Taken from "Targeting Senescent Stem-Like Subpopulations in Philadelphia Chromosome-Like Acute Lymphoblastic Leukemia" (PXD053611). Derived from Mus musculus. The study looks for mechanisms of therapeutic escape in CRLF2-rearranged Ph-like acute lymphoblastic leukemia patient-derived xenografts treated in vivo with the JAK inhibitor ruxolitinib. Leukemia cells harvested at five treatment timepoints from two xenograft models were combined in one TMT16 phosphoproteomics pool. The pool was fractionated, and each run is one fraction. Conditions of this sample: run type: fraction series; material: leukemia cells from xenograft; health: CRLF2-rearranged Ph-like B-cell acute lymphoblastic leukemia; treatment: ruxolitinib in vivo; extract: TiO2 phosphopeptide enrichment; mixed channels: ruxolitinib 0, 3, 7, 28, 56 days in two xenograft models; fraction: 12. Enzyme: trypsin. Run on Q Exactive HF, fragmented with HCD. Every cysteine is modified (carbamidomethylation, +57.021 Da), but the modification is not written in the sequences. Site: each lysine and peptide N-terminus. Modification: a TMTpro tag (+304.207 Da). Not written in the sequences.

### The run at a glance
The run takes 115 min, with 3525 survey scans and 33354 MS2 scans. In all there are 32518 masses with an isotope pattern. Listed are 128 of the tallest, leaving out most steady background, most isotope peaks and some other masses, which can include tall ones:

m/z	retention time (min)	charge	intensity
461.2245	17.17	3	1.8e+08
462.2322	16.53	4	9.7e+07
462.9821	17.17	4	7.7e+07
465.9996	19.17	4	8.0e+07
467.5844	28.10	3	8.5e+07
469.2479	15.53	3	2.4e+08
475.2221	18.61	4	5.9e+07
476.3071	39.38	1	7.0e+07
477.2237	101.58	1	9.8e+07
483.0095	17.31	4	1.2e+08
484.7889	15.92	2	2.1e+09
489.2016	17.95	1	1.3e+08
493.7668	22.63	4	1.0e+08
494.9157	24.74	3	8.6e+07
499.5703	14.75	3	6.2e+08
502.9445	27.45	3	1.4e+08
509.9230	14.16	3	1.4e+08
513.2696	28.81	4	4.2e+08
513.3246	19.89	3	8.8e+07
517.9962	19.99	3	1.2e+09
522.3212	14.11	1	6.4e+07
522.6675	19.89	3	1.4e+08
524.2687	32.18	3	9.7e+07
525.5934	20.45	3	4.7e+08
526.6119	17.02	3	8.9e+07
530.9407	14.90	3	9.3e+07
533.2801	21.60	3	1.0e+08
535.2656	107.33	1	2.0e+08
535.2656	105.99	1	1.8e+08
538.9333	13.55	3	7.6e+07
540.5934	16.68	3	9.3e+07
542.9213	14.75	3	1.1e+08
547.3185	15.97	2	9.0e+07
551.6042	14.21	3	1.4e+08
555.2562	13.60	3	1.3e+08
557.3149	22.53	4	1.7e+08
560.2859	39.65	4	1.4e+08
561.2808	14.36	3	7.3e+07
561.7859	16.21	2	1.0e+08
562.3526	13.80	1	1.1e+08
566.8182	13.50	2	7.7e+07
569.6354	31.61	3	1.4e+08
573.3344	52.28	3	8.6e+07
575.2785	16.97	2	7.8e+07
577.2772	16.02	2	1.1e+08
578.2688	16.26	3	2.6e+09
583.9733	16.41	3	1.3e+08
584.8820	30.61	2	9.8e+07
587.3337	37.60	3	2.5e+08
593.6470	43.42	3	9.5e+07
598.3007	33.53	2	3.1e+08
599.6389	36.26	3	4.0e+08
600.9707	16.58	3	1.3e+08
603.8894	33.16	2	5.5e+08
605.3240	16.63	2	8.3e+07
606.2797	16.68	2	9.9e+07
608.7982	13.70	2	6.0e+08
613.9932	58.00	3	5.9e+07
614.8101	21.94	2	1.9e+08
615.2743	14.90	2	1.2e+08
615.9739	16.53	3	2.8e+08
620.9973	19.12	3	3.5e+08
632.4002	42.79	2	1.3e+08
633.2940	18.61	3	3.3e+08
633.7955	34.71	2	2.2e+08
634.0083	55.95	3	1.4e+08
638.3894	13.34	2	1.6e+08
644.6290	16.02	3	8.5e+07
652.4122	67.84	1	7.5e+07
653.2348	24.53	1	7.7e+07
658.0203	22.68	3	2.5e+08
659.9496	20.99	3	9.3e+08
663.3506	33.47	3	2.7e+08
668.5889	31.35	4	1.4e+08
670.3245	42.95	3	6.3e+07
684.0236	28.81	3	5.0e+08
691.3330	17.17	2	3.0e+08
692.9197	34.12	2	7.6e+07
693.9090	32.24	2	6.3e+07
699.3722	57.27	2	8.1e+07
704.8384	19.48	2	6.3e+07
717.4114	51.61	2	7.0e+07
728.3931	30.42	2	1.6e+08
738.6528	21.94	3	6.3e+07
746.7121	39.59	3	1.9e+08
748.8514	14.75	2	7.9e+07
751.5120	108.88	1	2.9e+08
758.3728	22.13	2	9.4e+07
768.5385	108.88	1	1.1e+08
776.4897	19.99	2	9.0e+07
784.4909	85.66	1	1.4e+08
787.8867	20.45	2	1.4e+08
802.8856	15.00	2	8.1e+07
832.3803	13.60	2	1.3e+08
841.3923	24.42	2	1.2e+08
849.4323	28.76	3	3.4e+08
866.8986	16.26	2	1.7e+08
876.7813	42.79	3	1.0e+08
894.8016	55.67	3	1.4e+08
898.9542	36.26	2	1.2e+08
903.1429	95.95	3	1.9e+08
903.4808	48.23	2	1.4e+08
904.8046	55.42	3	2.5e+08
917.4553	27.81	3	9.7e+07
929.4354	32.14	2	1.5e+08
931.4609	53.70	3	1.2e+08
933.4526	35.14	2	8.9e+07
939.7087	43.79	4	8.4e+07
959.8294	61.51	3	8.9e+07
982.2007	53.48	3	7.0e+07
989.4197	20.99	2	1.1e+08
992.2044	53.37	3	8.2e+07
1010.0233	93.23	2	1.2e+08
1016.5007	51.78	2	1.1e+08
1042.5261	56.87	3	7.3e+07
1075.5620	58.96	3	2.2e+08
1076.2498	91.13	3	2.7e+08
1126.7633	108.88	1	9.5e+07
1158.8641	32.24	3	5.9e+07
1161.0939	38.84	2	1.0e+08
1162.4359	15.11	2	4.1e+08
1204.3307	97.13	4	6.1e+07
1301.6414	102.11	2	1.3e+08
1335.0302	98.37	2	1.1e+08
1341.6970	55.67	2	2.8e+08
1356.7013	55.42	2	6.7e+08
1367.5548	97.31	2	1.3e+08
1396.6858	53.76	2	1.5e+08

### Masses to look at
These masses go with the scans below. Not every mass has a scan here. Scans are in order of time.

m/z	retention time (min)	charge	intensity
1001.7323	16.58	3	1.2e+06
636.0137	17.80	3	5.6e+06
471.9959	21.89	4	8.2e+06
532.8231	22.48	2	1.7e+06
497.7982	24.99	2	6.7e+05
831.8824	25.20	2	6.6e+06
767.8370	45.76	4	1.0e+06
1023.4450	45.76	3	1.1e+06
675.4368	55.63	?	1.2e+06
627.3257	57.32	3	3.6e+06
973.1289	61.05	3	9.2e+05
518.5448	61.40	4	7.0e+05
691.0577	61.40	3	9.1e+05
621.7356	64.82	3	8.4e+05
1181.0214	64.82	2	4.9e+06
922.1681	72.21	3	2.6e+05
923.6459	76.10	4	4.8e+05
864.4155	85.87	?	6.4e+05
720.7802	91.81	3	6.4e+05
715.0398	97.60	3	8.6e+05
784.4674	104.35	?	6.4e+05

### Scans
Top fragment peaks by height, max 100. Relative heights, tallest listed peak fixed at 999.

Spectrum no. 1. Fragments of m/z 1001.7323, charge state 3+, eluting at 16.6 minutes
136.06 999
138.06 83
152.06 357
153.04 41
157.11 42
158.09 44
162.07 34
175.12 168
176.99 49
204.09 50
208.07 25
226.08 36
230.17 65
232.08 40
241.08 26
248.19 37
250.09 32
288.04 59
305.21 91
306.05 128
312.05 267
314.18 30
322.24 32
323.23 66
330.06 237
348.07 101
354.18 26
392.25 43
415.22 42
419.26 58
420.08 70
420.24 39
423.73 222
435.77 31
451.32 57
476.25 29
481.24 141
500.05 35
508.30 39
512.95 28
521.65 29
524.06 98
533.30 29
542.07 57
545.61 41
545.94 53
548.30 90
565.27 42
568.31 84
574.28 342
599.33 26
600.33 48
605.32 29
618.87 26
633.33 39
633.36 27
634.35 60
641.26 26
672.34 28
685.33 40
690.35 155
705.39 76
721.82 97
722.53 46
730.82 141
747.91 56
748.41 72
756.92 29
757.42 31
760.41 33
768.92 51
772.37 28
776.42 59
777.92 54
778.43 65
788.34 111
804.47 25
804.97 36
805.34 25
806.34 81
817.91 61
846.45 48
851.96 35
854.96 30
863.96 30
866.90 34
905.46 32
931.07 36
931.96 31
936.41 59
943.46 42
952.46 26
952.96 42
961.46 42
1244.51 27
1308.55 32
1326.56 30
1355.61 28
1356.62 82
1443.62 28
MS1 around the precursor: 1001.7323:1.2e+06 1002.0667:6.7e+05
Sequences that fit:
1. NNTAADT[Phospho]EDEES[Phospho]DGEDRGGGTSGVR [high, 98%]
What each peak is: 157.11 is y1-H2O, 158.09 is y1-NH3, 175.12 is y1, 305.21 is tag ion, 314.18 is y3-NH3, 415.22 is y9-NH3 2+, 419.26 is b1, 423.73 is y9 2+, 481.24 is y10 2+, 533.30 is b2, 565.27 is y12-H2O 2+, 574.28 is y12 2+, 633.33 is y7, 634.35 is b3, 672.34 is y8-H2O, 690.35 is y8, 705.39 is b4, 730.82 is y15-H3PO4 2+, 776.42 is b5, 846.45 is y9

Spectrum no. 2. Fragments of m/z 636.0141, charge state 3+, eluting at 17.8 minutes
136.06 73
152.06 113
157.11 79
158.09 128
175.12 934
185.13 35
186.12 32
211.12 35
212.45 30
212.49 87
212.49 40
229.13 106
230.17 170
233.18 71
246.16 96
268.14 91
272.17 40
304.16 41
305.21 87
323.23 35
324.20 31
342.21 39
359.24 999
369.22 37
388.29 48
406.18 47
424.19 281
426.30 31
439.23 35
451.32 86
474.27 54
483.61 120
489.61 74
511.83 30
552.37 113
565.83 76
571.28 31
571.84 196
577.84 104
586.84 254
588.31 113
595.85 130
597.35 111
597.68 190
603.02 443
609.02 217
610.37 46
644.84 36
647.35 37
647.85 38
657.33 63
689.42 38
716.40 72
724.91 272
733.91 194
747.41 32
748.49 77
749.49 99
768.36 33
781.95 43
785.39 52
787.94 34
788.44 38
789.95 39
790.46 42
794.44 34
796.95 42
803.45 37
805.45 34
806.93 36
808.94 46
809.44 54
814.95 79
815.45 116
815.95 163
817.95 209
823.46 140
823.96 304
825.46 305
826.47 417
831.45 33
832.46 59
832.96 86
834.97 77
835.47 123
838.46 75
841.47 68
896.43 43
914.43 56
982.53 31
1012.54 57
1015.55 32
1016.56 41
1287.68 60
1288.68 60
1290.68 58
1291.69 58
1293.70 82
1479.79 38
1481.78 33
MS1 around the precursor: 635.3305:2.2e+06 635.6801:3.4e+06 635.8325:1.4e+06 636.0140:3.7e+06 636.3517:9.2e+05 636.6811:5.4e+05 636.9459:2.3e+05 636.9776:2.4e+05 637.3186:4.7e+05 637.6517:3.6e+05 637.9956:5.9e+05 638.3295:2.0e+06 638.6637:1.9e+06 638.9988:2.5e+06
Sequences that fit:
1. KREQS[Phospho]NDIAR with an M+1 precursor [high, 99%]
What each peak is: 157.11 is y1-H2O, 158.09 is y1-NH3, 175.12 is y1, 229.13 is y2-NH3, 246.16 is y2, 305.21 is tag ion, 342.21 is y3-NH3, 359.24 is y3, 474.27 is y4, 511.83 is b3 2+, 571.28 is y5-NH3, 588.31 is y5, 603.02 is precursor-H3PO4 3+, 610.37 is b5-H3PO4 2+, 657.33 is y6-H3PO4, 724.91 is b7-H3PO4 2+, 785.39 is y7-H3PO4, 914.43 is y8-H3PO4

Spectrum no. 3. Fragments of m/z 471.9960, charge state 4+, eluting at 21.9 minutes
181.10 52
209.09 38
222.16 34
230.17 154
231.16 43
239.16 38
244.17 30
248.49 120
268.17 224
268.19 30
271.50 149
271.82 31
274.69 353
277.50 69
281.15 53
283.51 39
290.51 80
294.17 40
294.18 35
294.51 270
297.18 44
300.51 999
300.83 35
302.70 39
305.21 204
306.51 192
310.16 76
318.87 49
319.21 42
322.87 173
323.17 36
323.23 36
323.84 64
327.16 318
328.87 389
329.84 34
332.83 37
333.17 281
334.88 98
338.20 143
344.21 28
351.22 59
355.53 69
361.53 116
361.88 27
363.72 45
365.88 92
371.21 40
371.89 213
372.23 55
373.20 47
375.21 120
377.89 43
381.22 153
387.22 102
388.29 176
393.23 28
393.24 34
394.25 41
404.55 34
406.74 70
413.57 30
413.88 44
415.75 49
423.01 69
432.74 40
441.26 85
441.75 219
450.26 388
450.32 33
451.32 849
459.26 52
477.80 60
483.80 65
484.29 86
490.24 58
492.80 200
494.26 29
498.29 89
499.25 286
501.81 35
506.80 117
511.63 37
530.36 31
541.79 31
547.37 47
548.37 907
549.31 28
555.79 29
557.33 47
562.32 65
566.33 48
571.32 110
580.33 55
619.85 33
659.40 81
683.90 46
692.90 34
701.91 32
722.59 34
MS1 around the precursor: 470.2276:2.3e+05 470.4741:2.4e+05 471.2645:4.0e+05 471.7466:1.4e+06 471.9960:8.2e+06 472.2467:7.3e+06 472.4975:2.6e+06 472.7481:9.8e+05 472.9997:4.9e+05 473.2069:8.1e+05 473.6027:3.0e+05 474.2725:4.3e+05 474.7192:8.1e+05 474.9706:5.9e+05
Sequences that fit:
1. RGS[Phospho]RSS[Phospho]IEPK [medium, 75%]
2. RGS[Phospho]RS[Phospho]SIEPK [very low, 20%]
What each peak is, assuming the first: 231.16 is b1 2+, 274.69 is y2 2+, 281.15 is b4 3+, 294.18 is b3-H3PO4 2+, 305.21 is tag ion, 310.16 is b5 3+, 372.23 is b4-H3PO4 2+, 415.75 is b5-H3PO4 2+, 451.32 is y1, 499.25 is b6-H3PO4 2+, 530.36 is y2-H2O, 548.37 is y2, 555.79 is b7-H3PO4 2+, 659.40 is y3-H2O

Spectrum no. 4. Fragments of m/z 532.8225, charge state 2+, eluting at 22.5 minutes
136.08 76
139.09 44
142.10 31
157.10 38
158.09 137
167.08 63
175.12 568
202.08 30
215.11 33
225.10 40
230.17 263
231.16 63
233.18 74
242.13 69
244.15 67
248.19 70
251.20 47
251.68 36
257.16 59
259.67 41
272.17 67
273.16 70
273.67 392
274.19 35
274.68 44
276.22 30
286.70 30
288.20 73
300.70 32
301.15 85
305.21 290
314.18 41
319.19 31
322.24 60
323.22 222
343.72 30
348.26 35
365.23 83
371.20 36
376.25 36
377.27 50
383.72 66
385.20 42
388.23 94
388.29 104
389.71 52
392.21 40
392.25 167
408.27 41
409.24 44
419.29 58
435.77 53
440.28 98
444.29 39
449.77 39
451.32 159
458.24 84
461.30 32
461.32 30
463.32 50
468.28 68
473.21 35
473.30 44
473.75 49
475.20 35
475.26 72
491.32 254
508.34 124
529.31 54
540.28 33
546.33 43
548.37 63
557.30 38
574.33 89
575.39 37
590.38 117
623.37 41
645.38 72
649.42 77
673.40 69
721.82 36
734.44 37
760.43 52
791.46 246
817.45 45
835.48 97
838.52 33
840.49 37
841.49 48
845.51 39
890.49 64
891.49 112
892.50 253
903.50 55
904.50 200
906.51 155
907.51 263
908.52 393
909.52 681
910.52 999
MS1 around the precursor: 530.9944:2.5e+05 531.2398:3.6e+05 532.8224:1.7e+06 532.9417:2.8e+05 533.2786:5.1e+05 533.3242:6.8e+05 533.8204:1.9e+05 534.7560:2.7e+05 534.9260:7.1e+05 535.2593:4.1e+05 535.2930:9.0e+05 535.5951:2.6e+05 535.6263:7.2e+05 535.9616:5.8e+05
Sequences that fit:
1. SVVSGGVR [high, 99%]
What each peak is: 158.09 is y1-NH3, 175.12 is y1, 202.08 is internal SGG, 257.16 is y2-NH3, 274.19 is y2, 301.15 is internal VSGG, 305.21 is tag ion, 314.18 is y3-NH3, 371.20 is y4-NH3, 388.23 is y4, 392.25 is b1, 458.24 is y5-NH3, 463.32 is a2, 473.30 is b2-H2O, 475.26 is y5, 491.32 is b2, 557.30 is y6-NH3, 574.33 is y6, 590.38 is b3, 673.40 is y7, 734.44 is b5, 791.46 is b6

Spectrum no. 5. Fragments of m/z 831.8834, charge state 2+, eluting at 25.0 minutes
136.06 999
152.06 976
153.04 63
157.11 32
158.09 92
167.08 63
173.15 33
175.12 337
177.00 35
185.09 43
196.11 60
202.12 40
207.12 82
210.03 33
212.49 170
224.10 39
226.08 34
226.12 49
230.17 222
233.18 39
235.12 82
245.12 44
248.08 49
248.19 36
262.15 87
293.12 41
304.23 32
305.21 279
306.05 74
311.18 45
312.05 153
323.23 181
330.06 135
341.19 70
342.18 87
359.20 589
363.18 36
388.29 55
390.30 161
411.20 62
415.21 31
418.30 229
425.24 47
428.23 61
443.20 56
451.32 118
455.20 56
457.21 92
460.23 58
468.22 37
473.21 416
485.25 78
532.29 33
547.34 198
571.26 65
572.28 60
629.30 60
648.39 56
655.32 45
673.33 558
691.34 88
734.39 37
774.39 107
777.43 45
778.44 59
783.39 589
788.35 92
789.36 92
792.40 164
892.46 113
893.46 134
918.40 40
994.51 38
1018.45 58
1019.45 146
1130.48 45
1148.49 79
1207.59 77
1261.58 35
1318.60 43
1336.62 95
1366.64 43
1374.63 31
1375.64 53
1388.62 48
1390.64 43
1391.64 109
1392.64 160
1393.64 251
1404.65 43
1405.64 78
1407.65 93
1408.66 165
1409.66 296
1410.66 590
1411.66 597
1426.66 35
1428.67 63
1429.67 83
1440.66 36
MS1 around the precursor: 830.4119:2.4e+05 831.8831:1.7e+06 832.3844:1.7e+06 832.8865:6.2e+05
Sequences that fit:
1. LETEDTSGS[Phospho]PSR [high, 98%]
What each peak is: 157.11 is y1-H2O, 158.09 is y1-NH3, 175.12 is y1, 245.12 is y2-NH3, 262.15 is y2, 305.21 is tag ion, 341.19 is y3-H2O, 342.18 is y3-NH3, 359.20 is y3, 390.30 is a1, 418.30 is b1, 428.23 is y4-H3PO4, 485.25 is y5-H3PO4, 547.34 is b2, 572.28 is y6-H3PO4, 648.39 is b3, 673.33 is y7-H3PO4, 777.43 is b4, 788.35 is y8-H3PO4, 789.36 is y8-H3PO4 isotope, 892.46 is b5, 1018.45 is y10-H3PO4

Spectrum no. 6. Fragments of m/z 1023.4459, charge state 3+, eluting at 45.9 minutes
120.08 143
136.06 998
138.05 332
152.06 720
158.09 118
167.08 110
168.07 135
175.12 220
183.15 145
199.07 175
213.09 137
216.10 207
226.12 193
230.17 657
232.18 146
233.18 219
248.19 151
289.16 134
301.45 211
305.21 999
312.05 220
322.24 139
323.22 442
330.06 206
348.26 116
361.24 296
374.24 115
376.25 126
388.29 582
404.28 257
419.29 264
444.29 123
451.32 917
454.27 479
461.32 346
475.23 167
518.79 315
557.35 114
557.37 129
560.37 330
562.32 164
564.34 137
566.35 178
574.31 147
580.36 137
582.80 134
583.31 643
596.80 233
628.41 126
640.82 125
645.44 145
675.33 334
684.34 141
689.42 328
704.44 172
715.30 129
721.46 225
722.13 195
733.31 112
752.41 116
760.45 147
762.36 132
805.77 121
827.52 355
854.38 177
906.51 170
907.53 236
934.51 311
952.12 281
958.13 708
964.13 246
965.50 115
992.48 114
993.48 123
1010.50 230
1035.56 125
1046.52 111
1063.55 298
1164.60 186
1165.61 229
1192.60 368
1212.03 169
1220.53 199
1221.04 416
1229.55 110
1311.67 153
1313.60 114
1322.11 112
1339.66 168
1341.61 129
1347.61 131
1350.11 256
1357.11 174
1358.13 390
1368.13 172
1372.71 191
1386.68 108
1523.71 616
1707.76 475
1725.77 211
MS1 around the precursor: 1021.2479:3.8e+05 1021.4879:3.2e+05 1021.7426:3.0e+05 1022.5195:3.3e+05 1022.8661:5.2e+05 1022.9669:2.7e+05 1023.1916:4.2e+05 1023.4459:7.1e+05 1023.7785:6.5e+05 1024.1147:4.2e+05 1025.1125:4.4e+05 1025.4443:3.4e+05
Sequences that fit:
1. RIACEEEFS[Phospho]DS[Phospho]DEEGEGGRK [high, 99%]
What each peak is: 120.08 is Imm-F, 305.21 is tag ion, 323.22 is b3 2+, 361.24 is y4 2+, 451.32 is y1, 454.27 is y6 2+, 461.32 is b1, 518.79 is y7 2+, 557.37 is b2-NH3, 574.31 is y8-H2O 2+, 583.31 is y8 2+, 596.80 is b7 2+, 628.41 is b3-NH3, 640.82 is y9 2+, 645.44 is b3, 675.33 is y10-H3PO4 2+, 704.44 is y4-NH3, 721.46 is y4, 762.36 is b10-H3PO4 2+, 906.51 is a5, 907.53 is y6, 934.51 is b5, 1035.56 is a6, 1046.52 is b6-NH3, 1063.55 is b6, 1164.60 is a7, 1165.61 is y8, 1192.60 is b7, 1311.67 is a8, 1339.66 is b8, 1523.71 is b10-H3PO4

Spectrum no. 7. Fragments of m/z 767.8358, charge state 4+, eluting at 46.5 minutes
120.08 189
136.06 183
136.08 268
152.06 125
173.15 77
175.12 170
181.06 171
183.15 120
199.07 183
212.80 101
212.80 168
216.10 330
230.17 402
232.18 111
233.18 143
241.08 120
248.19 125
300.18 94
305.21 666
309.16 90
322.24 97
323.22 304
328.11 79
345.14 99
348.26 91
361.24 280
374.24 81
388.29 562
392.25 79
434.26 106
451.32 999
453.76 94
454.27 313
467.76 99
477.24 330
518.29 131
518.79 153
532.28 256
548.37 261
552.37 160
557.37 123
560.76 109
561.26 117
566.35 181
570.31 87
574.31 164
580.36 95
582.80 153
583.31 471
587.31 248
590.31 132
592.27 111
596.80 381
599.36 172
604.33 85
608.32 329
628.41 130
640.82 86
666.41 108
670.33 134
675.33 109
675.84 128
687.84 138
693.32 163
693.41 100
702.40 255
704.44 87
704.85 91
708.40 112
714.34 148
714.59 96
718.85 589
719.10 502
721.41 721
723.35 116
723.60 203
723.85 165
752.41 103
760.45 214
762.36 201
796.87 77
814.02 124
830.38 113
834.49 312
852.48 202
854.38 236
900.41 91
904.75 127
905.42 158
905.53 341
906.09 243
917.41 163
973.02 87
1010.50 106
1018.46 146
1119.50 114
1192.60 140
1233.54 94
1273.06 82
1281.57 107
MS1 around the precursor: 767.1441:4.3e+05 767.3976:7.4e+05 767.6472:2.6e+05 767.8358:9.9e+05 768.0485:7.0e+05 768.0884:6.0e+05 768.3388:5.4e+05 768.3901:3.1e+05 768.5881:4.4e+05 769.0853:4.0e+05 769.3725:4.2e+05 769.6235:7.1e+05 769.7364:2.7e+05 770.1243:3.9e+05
Same neutral mass as scan 6, at another charge. Recurring here: that scan's b7, b7 2+, y1, y4 2+, y6 2+, y7 2+, y8 2+ and y9 2+.
Sequences that fit:
1. RIACEEEFS[Phospho]DS[Phospho]DEEGEGGRK [high, 99%]
What each peak is: 120.08 is Imm-F, 305.21 is tag ion, 323.22 is b3 2+, 361.24 is y4 2+, 451.32 is y1, 454.27 is y6 2+, 467.76 is b5 2+, 518.79 is y7 2+, 532.28 is b6 2+, 557.37 is b2-NH3, 574.31 is y8-H2O 2+, 583.31 is y8 2+, 596.80 is b7 2+, 628.41 is b3-NH3, 640.82 is y9 2+, 670.33 is b8 2+, 675.33 is y10-H3PO4 2+, 675.84 is y10-H3PO4 2+ isotope, 704.44 is y4-NH3, 704.85 is b9-H3PO4 2+, 762.36 is b10-H3PO4 2+, 1192.60 is b7

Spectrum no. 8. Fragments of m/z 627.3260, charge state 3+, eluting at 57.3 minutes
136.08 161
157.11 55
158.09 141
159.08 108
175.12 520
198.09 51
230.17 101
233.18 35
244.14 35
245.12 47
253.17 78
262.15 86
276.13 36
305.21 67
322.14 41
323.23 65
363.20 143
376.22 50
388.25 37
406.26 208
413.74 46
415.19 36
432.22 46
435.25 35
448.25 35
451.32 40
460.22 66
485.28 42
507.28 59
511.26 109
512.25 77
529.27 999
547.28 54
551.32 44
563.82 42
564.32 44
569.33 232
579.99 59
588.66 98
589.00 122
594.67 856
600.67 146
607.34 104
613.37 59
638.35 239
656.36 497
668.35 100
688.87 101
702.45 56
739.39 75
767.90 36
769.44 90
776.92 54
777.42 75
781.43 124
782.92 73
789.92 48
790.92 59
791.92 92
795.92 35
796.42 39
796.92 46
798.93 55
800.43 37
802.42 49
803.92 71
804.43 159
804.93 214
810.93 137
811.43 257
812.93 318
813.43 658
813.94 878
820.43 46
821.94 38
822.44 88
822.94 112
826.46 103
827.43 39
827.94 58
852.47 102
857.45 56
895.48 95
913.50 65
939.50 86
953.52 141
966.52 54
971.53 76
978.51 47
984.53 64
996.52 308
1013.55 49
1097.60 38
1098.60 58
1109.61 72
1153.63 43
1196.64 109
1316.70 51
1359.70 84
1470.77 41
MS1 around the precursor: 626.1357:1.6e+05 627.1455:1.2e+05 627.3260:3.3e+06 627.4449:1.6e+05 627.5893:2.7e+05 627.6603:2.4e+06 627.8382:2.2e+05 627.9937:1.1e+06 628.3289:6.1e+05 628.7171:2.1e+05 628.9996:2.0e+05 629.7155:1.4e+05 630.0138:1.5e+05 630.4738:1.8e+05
Sequences that fit:
1. TYSLGSALRPS[Phospho]TSR [high, 98%]
What each peak is: 136.08 is Imm-Y, 157.11 is y1-H2O, 158.09 is y1-NH3, 159.08 is internal SA, 175.12 is y1, 244.14 is y2-H2O, 245.12 is y2-NH3, 262.15 is y2, 305.21 is tag ion, 363.20 is y3, 406.26 is b1, 432.22 is y4-H3PO4, 435.25 is y8-H3PO4 2+, 507.28 is y10-H3PO4 2+, 529.27 is y5-H3PO4, 551.32 is b2-H2O, 563.82 is y11-H3PO4 2+, 564.32 is y11-H3PO4 2+ isotope, 569.33 is b2, 594.67 is precursor-H3PO4 3+, 607.34 is y12-H3PO4 2+, 638.35 is b3-H2O, 656.36 is b3, 688.87 is y13-H3PO4 2+, 769.44 is b4, 826.46 is b5, 895.48 is b6-H2O, 913.50 is b6, 966.52 is b7-H2O, 984.53 is b7, 1013.55 is y10-H3PO4

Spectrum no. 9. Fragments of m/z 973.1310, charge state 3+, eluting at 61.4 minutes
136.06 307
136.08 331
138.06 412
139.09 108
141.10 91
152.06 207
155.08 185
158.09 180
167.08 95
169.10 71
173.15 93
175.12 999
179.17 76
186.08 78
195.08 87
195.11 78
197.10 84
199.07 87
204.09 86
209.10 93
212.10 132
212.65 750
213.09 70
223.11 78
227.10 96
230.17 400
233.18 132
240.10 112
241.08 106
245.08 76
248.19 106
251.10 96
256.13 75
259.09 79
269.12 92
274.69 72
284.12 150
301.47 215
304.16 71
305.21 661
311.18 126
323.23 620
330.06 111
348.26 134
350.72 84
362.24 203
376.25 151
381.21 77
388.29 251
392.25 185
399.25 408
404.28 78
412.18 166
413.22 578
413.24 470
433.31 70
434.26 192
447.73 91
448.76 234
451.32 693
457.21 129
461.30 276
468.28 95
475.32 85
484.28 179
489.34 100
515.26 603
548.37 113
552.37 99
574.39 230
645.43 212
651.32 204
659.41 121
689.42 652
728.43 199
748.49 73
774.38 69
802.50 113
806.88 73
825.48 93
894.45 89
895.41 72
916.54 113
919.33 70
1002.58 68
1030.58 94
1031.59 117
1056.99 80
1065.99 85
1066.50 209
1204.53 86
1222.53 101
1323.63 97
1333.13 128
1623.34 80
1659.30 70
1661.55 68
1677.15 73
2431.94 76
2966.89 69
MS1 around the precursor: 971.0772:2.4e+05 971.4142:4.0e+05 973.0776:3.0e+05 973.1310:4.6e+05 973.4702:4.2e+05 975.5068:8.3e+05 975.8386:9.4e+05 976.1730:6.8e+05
Sequences that fit:
1. GVLDLNNPGEQPEEES[Phospho]PGRPQDR [high, 99%]
What each peak is: 158.09 is y1-NH3, 175.12 is y1, 269.12 is internal NPG, 284.12 is internal PGE, 305.21 is tag ion, 311.18 is internal PGR, 362.24 is b1, 412.18 is internal PGEQ, 413.22 is y7 2+, 433.31 is a2, 447.73 is y8-H3PO4 2+, 461.30 is b2, 515.26 is y4, 574.39 is b3, 651.32 is internal PGRPQD, 689.42 is b4, 802.50 is b5, 894.45 is y8-H3PO4, 895.41 is y16-H3PO4 2+, 916.54 is b6, 1030.58 is b7, 1031.59 is b7 isotope, 1065.99 is y19-H3PO4 2+, 1066.50 is y19-H3PO4 2+ isotope

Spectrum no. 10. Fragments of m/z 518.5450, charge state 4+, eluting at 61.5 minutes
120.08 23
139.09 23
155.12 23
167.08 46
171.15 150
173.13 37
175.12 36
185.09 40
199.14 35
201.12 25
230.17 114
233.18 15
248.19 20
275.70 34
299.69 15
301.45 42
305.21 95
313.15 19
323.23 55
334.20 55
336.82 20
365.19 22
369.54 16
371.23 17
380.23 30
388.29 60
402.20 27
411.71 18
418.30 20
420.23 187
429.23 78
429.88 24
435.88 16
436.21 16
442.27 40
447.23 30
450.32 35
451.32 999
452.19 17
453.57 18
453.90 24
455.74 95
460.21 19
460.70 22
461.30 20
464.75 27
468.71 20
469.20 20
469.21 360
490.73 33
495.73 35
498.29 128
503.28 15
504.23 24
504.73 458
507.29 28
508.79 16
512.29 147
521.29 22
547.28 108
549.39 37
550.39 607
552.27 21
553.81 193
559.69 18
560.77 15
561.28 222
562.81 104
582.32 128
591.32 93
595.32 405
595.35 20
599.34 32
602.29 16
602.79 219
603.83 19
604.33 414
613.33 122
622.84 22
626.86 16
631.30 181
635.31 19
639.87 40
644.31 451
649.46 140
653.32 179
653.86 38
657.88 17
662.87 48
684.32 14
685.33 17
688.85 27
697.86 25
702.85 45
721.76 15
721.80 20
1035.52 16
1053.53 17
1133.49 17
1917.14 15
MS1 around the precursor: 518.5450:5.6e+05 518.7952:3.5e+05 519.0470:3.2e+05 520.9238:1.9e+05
Sequences that fit:
1. HRS[Phospho]GDALTTVVVK [high, 99%]
What each peak is: 171.15 is internal VV-CO, 173.13 is internal TV-CO, 199.14 is internal VV, 201.12 is internal TV, 275.70 is y2 2+, 299.69 is b2 2+, 305.21 is tag ion, 313.15 is b5 3+, 334.20 is b3-H3PO4 2+, 336.82 is b6 3+, 420.23 is b5-H3PO4 2+, 442.27 is b1, 451.32 is y1, 455.74 is b6-H3PO4 2+, 460.21 is b5-H2O 2+, 460.70 is b5-NH3 2+, 469.21 is b5 2+, 495.73 is b6-H2O 2+, 504.73 is b6 2+, 512.29 is b7-H3PO4 2+, 550.39 is y2, 552.27 is b7-H2O 2+, 561.28 is b7 2+, 562.81 is b8-H3PO4 2+, 602.79 is b8-H2O 2+, 613.33 is b9-H3PO4 2+, 649.46 is y3, 653.32 is b9-H2O 2+, 662.87 is b10-H3PO4 2+, 702.85 is b10-H2O 2+

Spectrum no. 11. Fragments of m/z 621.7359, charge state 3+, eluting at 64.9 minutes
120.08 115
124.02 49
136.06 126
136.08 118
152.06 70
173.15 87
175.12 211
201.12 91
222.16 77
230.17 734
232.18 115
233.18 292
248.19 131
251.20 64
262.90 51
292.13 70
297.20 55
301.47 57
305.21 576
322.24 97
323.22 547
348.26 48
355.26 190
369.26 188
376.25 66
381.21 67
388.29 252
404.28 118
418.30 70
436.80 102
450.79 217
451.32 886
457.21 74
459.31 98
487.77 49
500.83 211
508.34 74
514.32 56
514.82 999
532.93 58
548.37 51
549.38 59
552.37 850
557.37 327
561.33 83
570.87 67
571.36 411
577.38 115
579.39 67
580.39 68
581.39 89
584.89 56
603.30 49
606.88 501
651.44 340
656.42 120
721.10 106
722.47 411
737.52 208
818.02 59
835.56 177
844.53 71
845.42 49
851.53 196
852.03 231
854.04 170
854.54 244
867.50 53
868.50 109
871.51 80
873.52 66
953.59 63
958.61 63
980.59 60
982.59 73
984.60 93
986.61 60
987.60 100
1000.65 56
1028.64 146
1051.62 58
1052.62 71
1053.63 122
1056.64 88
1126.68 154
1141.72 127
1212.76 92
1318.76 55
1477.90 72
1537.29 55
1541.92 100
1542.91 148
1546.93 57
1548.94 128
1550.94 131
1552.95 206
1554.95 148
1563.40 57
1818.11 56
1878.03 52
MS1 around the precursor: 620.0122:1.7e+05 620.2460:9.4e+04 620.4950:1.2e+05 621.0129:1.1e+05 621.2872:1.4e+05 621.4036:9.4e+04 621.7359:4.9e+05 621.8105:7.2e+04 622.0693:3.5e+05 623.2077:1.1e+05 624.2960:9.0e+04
Sequences that fit:
1. KYQIAVTK [fairly high, 95%]
What each peak is: 136.08 is Imm-Y, 305.21 is tag ion, 369.26 is b1 2+, 450.79 is b2 2+, 451.32 is y1, 514.82 is b3 2+, 552.37 is y2, 571.36 is b4 2+, 606.88 is b5 2+, 651.44 is y3, 656.42 is b6 2+, 722.47 is y4, 737.52 is b1, 835.56 is y5, 1000.65 is a3, 1028.64 is b3, 1126.68 is y7, 1141.72 is b4, 1212.76 is b5

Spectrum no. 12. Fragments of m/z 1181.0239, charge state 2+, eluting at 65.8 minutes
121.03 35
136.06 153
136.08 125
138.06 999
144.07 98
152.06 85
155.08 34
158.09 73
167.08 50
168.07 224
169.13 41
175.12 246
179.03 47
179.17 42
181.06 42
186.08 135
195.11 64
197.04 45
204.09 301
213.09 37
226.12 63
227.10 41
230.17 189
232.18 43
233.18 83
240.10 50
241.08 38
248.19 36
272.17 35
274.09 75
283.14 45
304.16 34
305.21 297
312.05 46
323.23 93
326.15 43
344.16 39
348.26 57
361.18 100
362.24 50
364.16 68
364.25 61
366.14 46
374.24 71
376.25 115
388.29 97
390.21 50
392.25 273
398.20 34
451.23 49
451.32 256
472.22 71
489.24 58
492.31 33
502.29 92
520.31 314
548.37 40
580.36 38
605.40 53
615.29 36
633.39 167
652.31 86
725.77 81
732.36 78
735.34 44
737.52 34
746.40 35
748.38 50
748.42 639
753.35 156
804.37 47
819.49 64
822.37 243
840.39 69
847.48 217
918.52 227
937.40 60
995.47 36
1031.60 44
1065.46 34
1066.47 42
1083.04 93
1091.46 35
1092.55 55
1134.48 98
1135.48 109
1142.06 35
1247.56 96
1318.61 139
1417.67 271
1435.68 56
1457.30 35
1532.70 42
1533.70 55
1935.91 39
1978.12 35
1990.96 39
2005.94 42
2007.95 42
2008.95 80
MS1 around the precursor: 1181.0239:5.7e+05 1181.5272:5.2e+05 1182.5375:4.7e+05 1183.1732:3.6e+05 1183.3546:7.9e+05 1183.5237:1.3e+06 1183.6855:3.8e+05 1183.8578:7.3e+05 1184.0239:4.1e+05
Sequences that fit:
1. SQIDVALS[Phospho]QDS[Phospho]TYQGER [medium, 80%]
2. SQIDVALS[Phospho]QDST[Phospho]YQGER [very low, 20%]
What each peak is, assuming the first: 136.08 is Imm-Y, 158.09 is y1-NH3, 175.12 is y1, 304.16 is y2, 305.21 is tag ion, 344.16 is y3-NH3, 361.18 is y3, 364.25 is a1, 392.25 is b1, 472.22 is y4-NH3, 489.24 is y4, 492.31 is a2, 502.29 is b2-H2O, 520.31 is b2, 605.40 is a3, 633.39 is b3, 652.31 is y5, 735.34 is y6-H2O, 748.42 is b4, 753.35 is y6, 819.49 is a5, 822.37 is y7-H3PO4, 847.48 is b5, 918.52 is b6, 937.40 is y8-H3PO4, 1031.60 is b7, 1065.46 is y9-H3PO4, 1066.47 is y9-H3PO4 isotope

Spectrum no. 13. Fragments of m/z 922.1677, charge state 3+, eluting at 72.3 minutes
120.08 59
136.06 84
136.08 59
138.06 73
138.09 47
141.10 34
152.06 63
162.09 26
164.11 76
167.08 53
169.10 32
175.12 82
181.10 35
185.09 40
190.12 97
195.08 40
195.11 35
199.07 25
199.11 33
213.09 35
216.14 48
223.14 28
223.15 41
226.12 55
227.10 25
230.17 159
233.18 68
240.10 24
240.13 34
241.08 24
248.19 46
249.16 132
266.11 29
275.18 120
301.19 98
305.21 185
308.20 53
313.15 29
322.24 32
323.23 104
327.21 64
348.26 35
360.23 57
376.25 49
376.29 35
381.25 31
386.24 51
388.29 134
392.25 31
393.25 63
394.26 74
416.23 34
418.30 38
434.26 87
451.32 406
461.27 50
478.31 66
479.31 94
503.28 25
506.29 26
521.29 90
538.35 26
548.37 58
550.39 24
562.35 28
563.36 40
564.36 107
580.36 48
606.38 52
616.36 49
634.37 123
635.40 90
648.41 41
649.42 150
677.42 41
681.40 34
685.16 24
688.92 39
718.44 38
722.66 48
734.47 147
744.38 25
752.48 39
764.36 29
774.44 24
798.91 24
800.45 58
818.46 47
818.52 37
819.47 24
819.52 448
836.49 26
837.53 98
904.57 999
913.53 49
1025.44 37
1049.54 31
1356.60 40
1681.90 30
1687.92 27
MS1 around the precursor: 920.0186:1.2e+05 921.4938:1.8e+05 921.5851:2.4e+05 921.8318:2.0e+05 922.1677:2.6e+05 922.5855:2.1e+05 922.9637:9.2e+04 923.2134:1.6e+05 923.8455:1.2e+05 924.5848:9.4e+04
Sequences that fit:
1. ESLPSLPQS[Phospho]PM[Oxidation]KEPSK with an M+1 precursor [medium, 80%]
2. ESLPSLPQS[Phospho]P[Oxidation]MKEPSK with an M+1 precursor [very low, 5%]
3. anything else [very low, 15%]
What each peak is, assuming the first: 305.21 is tag ion, 434.26 is b1, 451.32 is y1, 503.28 is b2-H2O, 521.29 is b2, 538.35 is y2, 606.38 is a3, 616.36 is b3-H2O, 634.37 is b3, 635.40 is y3, 800.45 is b5-H2O, 818.46 is b5, 913.53 is b6-H2O

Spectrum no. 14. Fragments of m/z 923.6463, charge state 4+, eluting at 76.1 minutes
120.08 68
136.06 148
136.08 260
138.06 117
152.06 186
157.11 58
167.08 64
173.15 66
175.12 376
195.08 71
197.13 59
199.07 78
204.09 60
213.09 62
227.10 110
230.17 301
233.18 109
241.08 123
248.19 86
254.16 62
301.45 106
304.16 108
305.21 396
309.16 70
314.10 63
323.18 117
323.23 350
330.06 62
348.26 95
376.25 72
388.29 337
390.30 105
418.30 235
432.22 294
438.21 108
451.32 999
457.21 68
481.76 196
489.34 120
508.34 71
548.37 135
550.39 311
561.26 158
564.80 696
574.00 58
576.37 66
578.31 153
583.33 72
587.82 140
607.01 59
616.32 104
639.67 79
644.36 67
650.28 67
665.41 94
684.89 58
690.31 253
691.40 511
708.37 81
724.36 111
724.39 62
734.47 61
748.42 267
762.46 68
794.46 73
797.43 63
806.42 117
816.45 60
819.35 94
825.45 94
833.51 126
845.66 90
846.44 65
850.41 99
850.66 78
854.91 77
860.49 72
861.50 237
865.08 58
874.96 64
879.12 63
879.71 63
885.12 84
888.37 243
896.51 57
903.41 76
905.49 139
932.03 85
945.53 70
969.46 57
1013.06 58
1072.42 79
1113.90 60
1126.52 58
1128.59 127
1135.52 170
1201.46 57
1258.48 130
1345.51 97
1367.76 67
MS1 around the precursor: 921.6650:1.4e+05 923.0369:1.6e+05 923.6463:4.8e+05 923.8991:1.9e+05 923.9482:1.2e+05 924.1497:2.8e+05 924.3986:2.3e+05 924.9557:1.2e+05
Sequences that fit:
1. LASDDRPS[Phospho]PPRGLVAAYS[Phospho]GESDS[Phospho]EEEQER [very low, 35%]
2. LASDDRPS[Phospho]PPRGLVAAYSGES[Phospho]DS[Phospho]EEEQER [very low, 30%]
3. LASDDRPS[Phospho]PPRGLVAAY[Phospho]SGESDS[Phospho]EEEQER [very low, 25%]
What each peak is, assuming the first: 136.08 is Imm-Y, 157.11 is y1-H2O, 175.12 is y1, 304.16 is y2, 305.21 is tag ion, 390.30 is a1, 418.30 is b1, 432.22 is y3, 481.76 is b6 2+, 489.34 is b2, 548.37 is a3, 561.26 is y4, 564.80 is b8-H3PO4 2+, 576.37 is b3, 639.67 is b15 3+, 690.31 is y5, 691.40 is b4, 806.42 is b5, 819.35 is y6, 888.37 is y7-H3PO4, 945.53 is b16-H3PO4 2+, 1128.59 is b8-H3PO4

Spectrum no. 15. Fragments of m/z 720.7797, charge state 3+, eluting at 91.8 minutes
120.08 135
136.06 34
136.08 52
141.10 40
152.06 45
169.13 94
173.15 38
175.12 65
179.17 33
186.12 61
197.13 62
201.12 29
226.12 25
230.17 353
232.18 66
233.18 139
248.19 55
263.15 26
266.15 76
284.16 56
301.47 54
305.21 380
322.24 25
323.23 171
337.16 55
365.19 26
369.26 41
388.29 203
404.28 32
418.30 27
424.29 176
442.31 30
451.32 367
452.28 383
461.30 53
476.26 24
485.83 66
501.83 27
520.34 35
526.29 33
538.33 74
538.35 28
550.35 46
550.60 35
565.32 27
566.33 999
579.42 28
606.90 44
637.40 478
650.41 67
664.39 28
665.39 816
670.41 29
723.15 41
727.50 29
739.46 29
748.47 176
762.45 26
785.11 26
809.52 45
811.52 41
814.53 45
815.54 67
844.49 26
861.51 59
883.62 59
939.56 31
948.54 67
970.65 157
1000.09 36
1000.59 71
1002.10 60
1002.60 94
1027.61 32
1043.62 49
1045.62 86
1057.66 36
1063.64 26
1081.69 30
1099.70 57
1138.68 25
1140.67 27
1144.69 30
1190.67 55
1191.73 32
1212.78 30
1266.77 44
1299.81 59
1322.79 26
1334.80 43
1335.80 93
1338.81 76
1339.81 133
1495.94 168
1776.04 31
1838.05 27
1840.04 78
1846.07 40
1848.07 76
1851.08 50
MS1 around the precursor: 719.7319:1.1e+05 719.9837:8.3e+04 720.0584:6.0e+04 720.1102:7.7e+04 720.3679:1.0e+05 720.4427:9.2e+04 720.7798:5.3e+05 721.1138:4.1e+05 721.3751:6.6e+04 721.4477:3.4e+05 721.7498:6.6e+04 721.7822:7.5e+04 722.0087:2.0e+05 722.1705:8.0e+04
Sequences that fit:
1. FNVPVSLESKK [high, 99%]
What each peak is: 120.08 is Imm-F, 169.13 is internal VP-CO, 197.13 is internal VP, 201.12 is internal SL, 266.15 is internal PVS-H2O, 284.16 is internal PVS, 305.21 is tag ion, 424.29 is a1, 442.31 is y2 2+, 451.32 is y1, 452.28 is b1, 485.83 is y3 2+, 520.34 is internal SK, 526.29 is internal PVSLE, 538.33 is a2, 550.35 is y4 2+, 566.33 is b2, 606.90 is y5 2+, 637.40 is a3, 650.41 is y6 2+, 665.39 is b3, 739.46 is y8-H2O 2+, 748.47 is y8 2+, 762.45 is b4, 844.49 is b5-NH3, 861.51 is b5, 883.62 is y2, 948.54 is b6, 970.65 is y3, 1043.62 is b7-H2O, 1081.69 is y4-H2O, 1099.70 is y4, 1190.67 is b8, 1212.78 is y5, 1299.81 is y6, 1495.94 is y8

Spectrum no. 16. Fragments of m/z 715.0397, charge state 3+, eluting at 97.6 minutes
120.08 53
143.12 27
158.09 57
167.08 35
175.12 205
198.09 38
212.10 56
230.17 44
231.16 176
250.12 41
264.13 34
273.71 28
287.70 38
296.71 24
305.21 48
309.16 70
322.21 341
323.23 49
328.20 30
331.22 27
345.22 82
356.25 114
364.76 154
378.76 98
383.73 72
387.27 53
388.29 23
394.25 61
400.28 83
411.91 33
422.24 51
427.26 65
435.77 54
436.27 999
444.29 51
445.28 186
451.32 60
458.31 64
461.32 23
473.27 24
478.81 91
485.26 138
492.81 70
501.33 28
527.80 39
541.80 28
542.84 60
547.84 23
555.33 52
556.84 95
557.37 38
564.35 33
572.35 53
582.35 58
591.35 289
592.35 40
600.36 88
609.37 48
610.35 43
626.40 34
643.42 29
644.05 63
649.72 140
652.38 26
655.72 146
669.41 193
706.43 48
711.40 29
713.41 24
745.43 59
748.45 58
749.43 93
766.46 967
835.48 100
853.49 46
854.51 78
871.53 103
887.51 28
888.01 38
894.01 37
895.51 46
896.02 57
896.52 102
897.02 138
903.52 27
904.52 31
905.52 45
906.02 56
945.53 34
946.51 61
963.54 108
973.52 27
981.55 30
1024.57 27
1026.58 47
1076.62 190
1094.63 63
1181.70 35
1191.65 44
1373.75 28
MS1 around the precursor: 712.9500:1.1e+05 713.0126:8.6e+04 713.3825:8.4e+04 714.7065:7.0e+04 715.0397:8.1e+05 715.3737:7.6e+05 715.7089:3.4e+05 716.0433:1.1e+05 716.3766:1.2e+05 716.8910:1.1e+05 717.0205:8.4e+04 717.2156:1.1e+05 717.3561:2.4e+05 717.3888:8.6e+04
Sequences that fit:
1. RLS[Phospho]LDIQS[Phospho]PPNIGLR [high, 99%]
What each peak is: 158.09 is y1-NH3, 175.12 is y1, 212.10 is internal PN, 231.16 is b1 2+, 287.70 is b2 2+, 305.21 is tag ion, 309.16 is internal PPN, 322.21 is b3-H3PO4 2+, 328.20 is y3-NH3, 345.22 is y3, 378.76 is b4-H3PO4 2+, 383.73 is y7 2+, 422.24 is internal PPNI, 436.27 is b5-H3PO4 2+, 458.31 is y4, 461.32 is b1, 485.26 is b5 2+, 492.81 is b6-H3PO4 2+, 541.80 is b6 2+, 555.33 is y5-NH3, 556.84 is b7-H3PO4 2+, 557.37 is b2-NH3, 572.35 is y5, 592.35 is internal PPNIGL, 643.42 is b3-H3PO4, 652.38 is y6-NH3, 669.41 is y6, 713.41 is a3, 749.43 is y7-NH3, 766.46 is y7, 835.48 is y8-H3PO4, 871.53 is b5-H3PO4, 963.54 is y9-H3PO4, 1076.62 is y10-H3PO4, 1191.65 is y11-H3PO4

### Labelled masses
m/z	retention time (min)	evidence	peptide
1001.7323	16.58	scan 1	NNTAADT[Phospho]EDEES[Phospho]DGEDRGGGTSGVR
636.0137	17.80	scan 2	KREQS[Phospho]NDIAR with an M+1 precursor
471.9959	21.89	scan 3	RGS[Phospho]RSS[Phospho]IEPK (site uncertain)
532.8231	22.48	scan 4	SVVSGGVR
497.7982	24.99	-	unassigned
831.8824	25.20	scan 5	LETEDTSGS[Phospho]PSR
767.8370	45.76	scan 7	RIACEEEFS[Phospho]DS[Phospho]DEEGEGGRK
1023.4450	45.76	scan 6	RIACEEEFS[Phospho]DS[Phospho]DEEGEGGRK
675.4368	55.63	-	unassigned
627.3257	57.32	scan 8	TYSLGSALRPS[Phospho]TSR
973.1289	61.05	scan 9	GVLDLNNPGEQPEEES[Phospho]PGRPQDR
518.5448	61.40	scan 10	HRS[Phospho]GDALTTVVVK
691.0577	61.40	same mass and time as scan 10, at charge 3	HRS[Phospho]GDALTTVVVK
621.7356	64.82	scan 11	KYQIAVTK
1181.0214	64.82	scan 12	SQIDVALS[Phospho]QDS[Phospho]TYQGER (site uncertain)
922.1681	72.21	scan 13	ESLPSLPQS[Phospho]PM[Oxidation]KEPSK with an M+1 precursor (site uncertain)
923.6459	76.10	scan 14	LASDDRPS[Phospho]PPRGLVAAYS[Phospho]GESDS[Phospho]EEEQER (site uncertain)
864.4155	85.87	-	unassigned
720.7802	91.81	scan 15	FNVPVSLESKK
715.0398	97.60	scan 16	RLS[Phospho]LDIQS[Phospho]PPNIGLR
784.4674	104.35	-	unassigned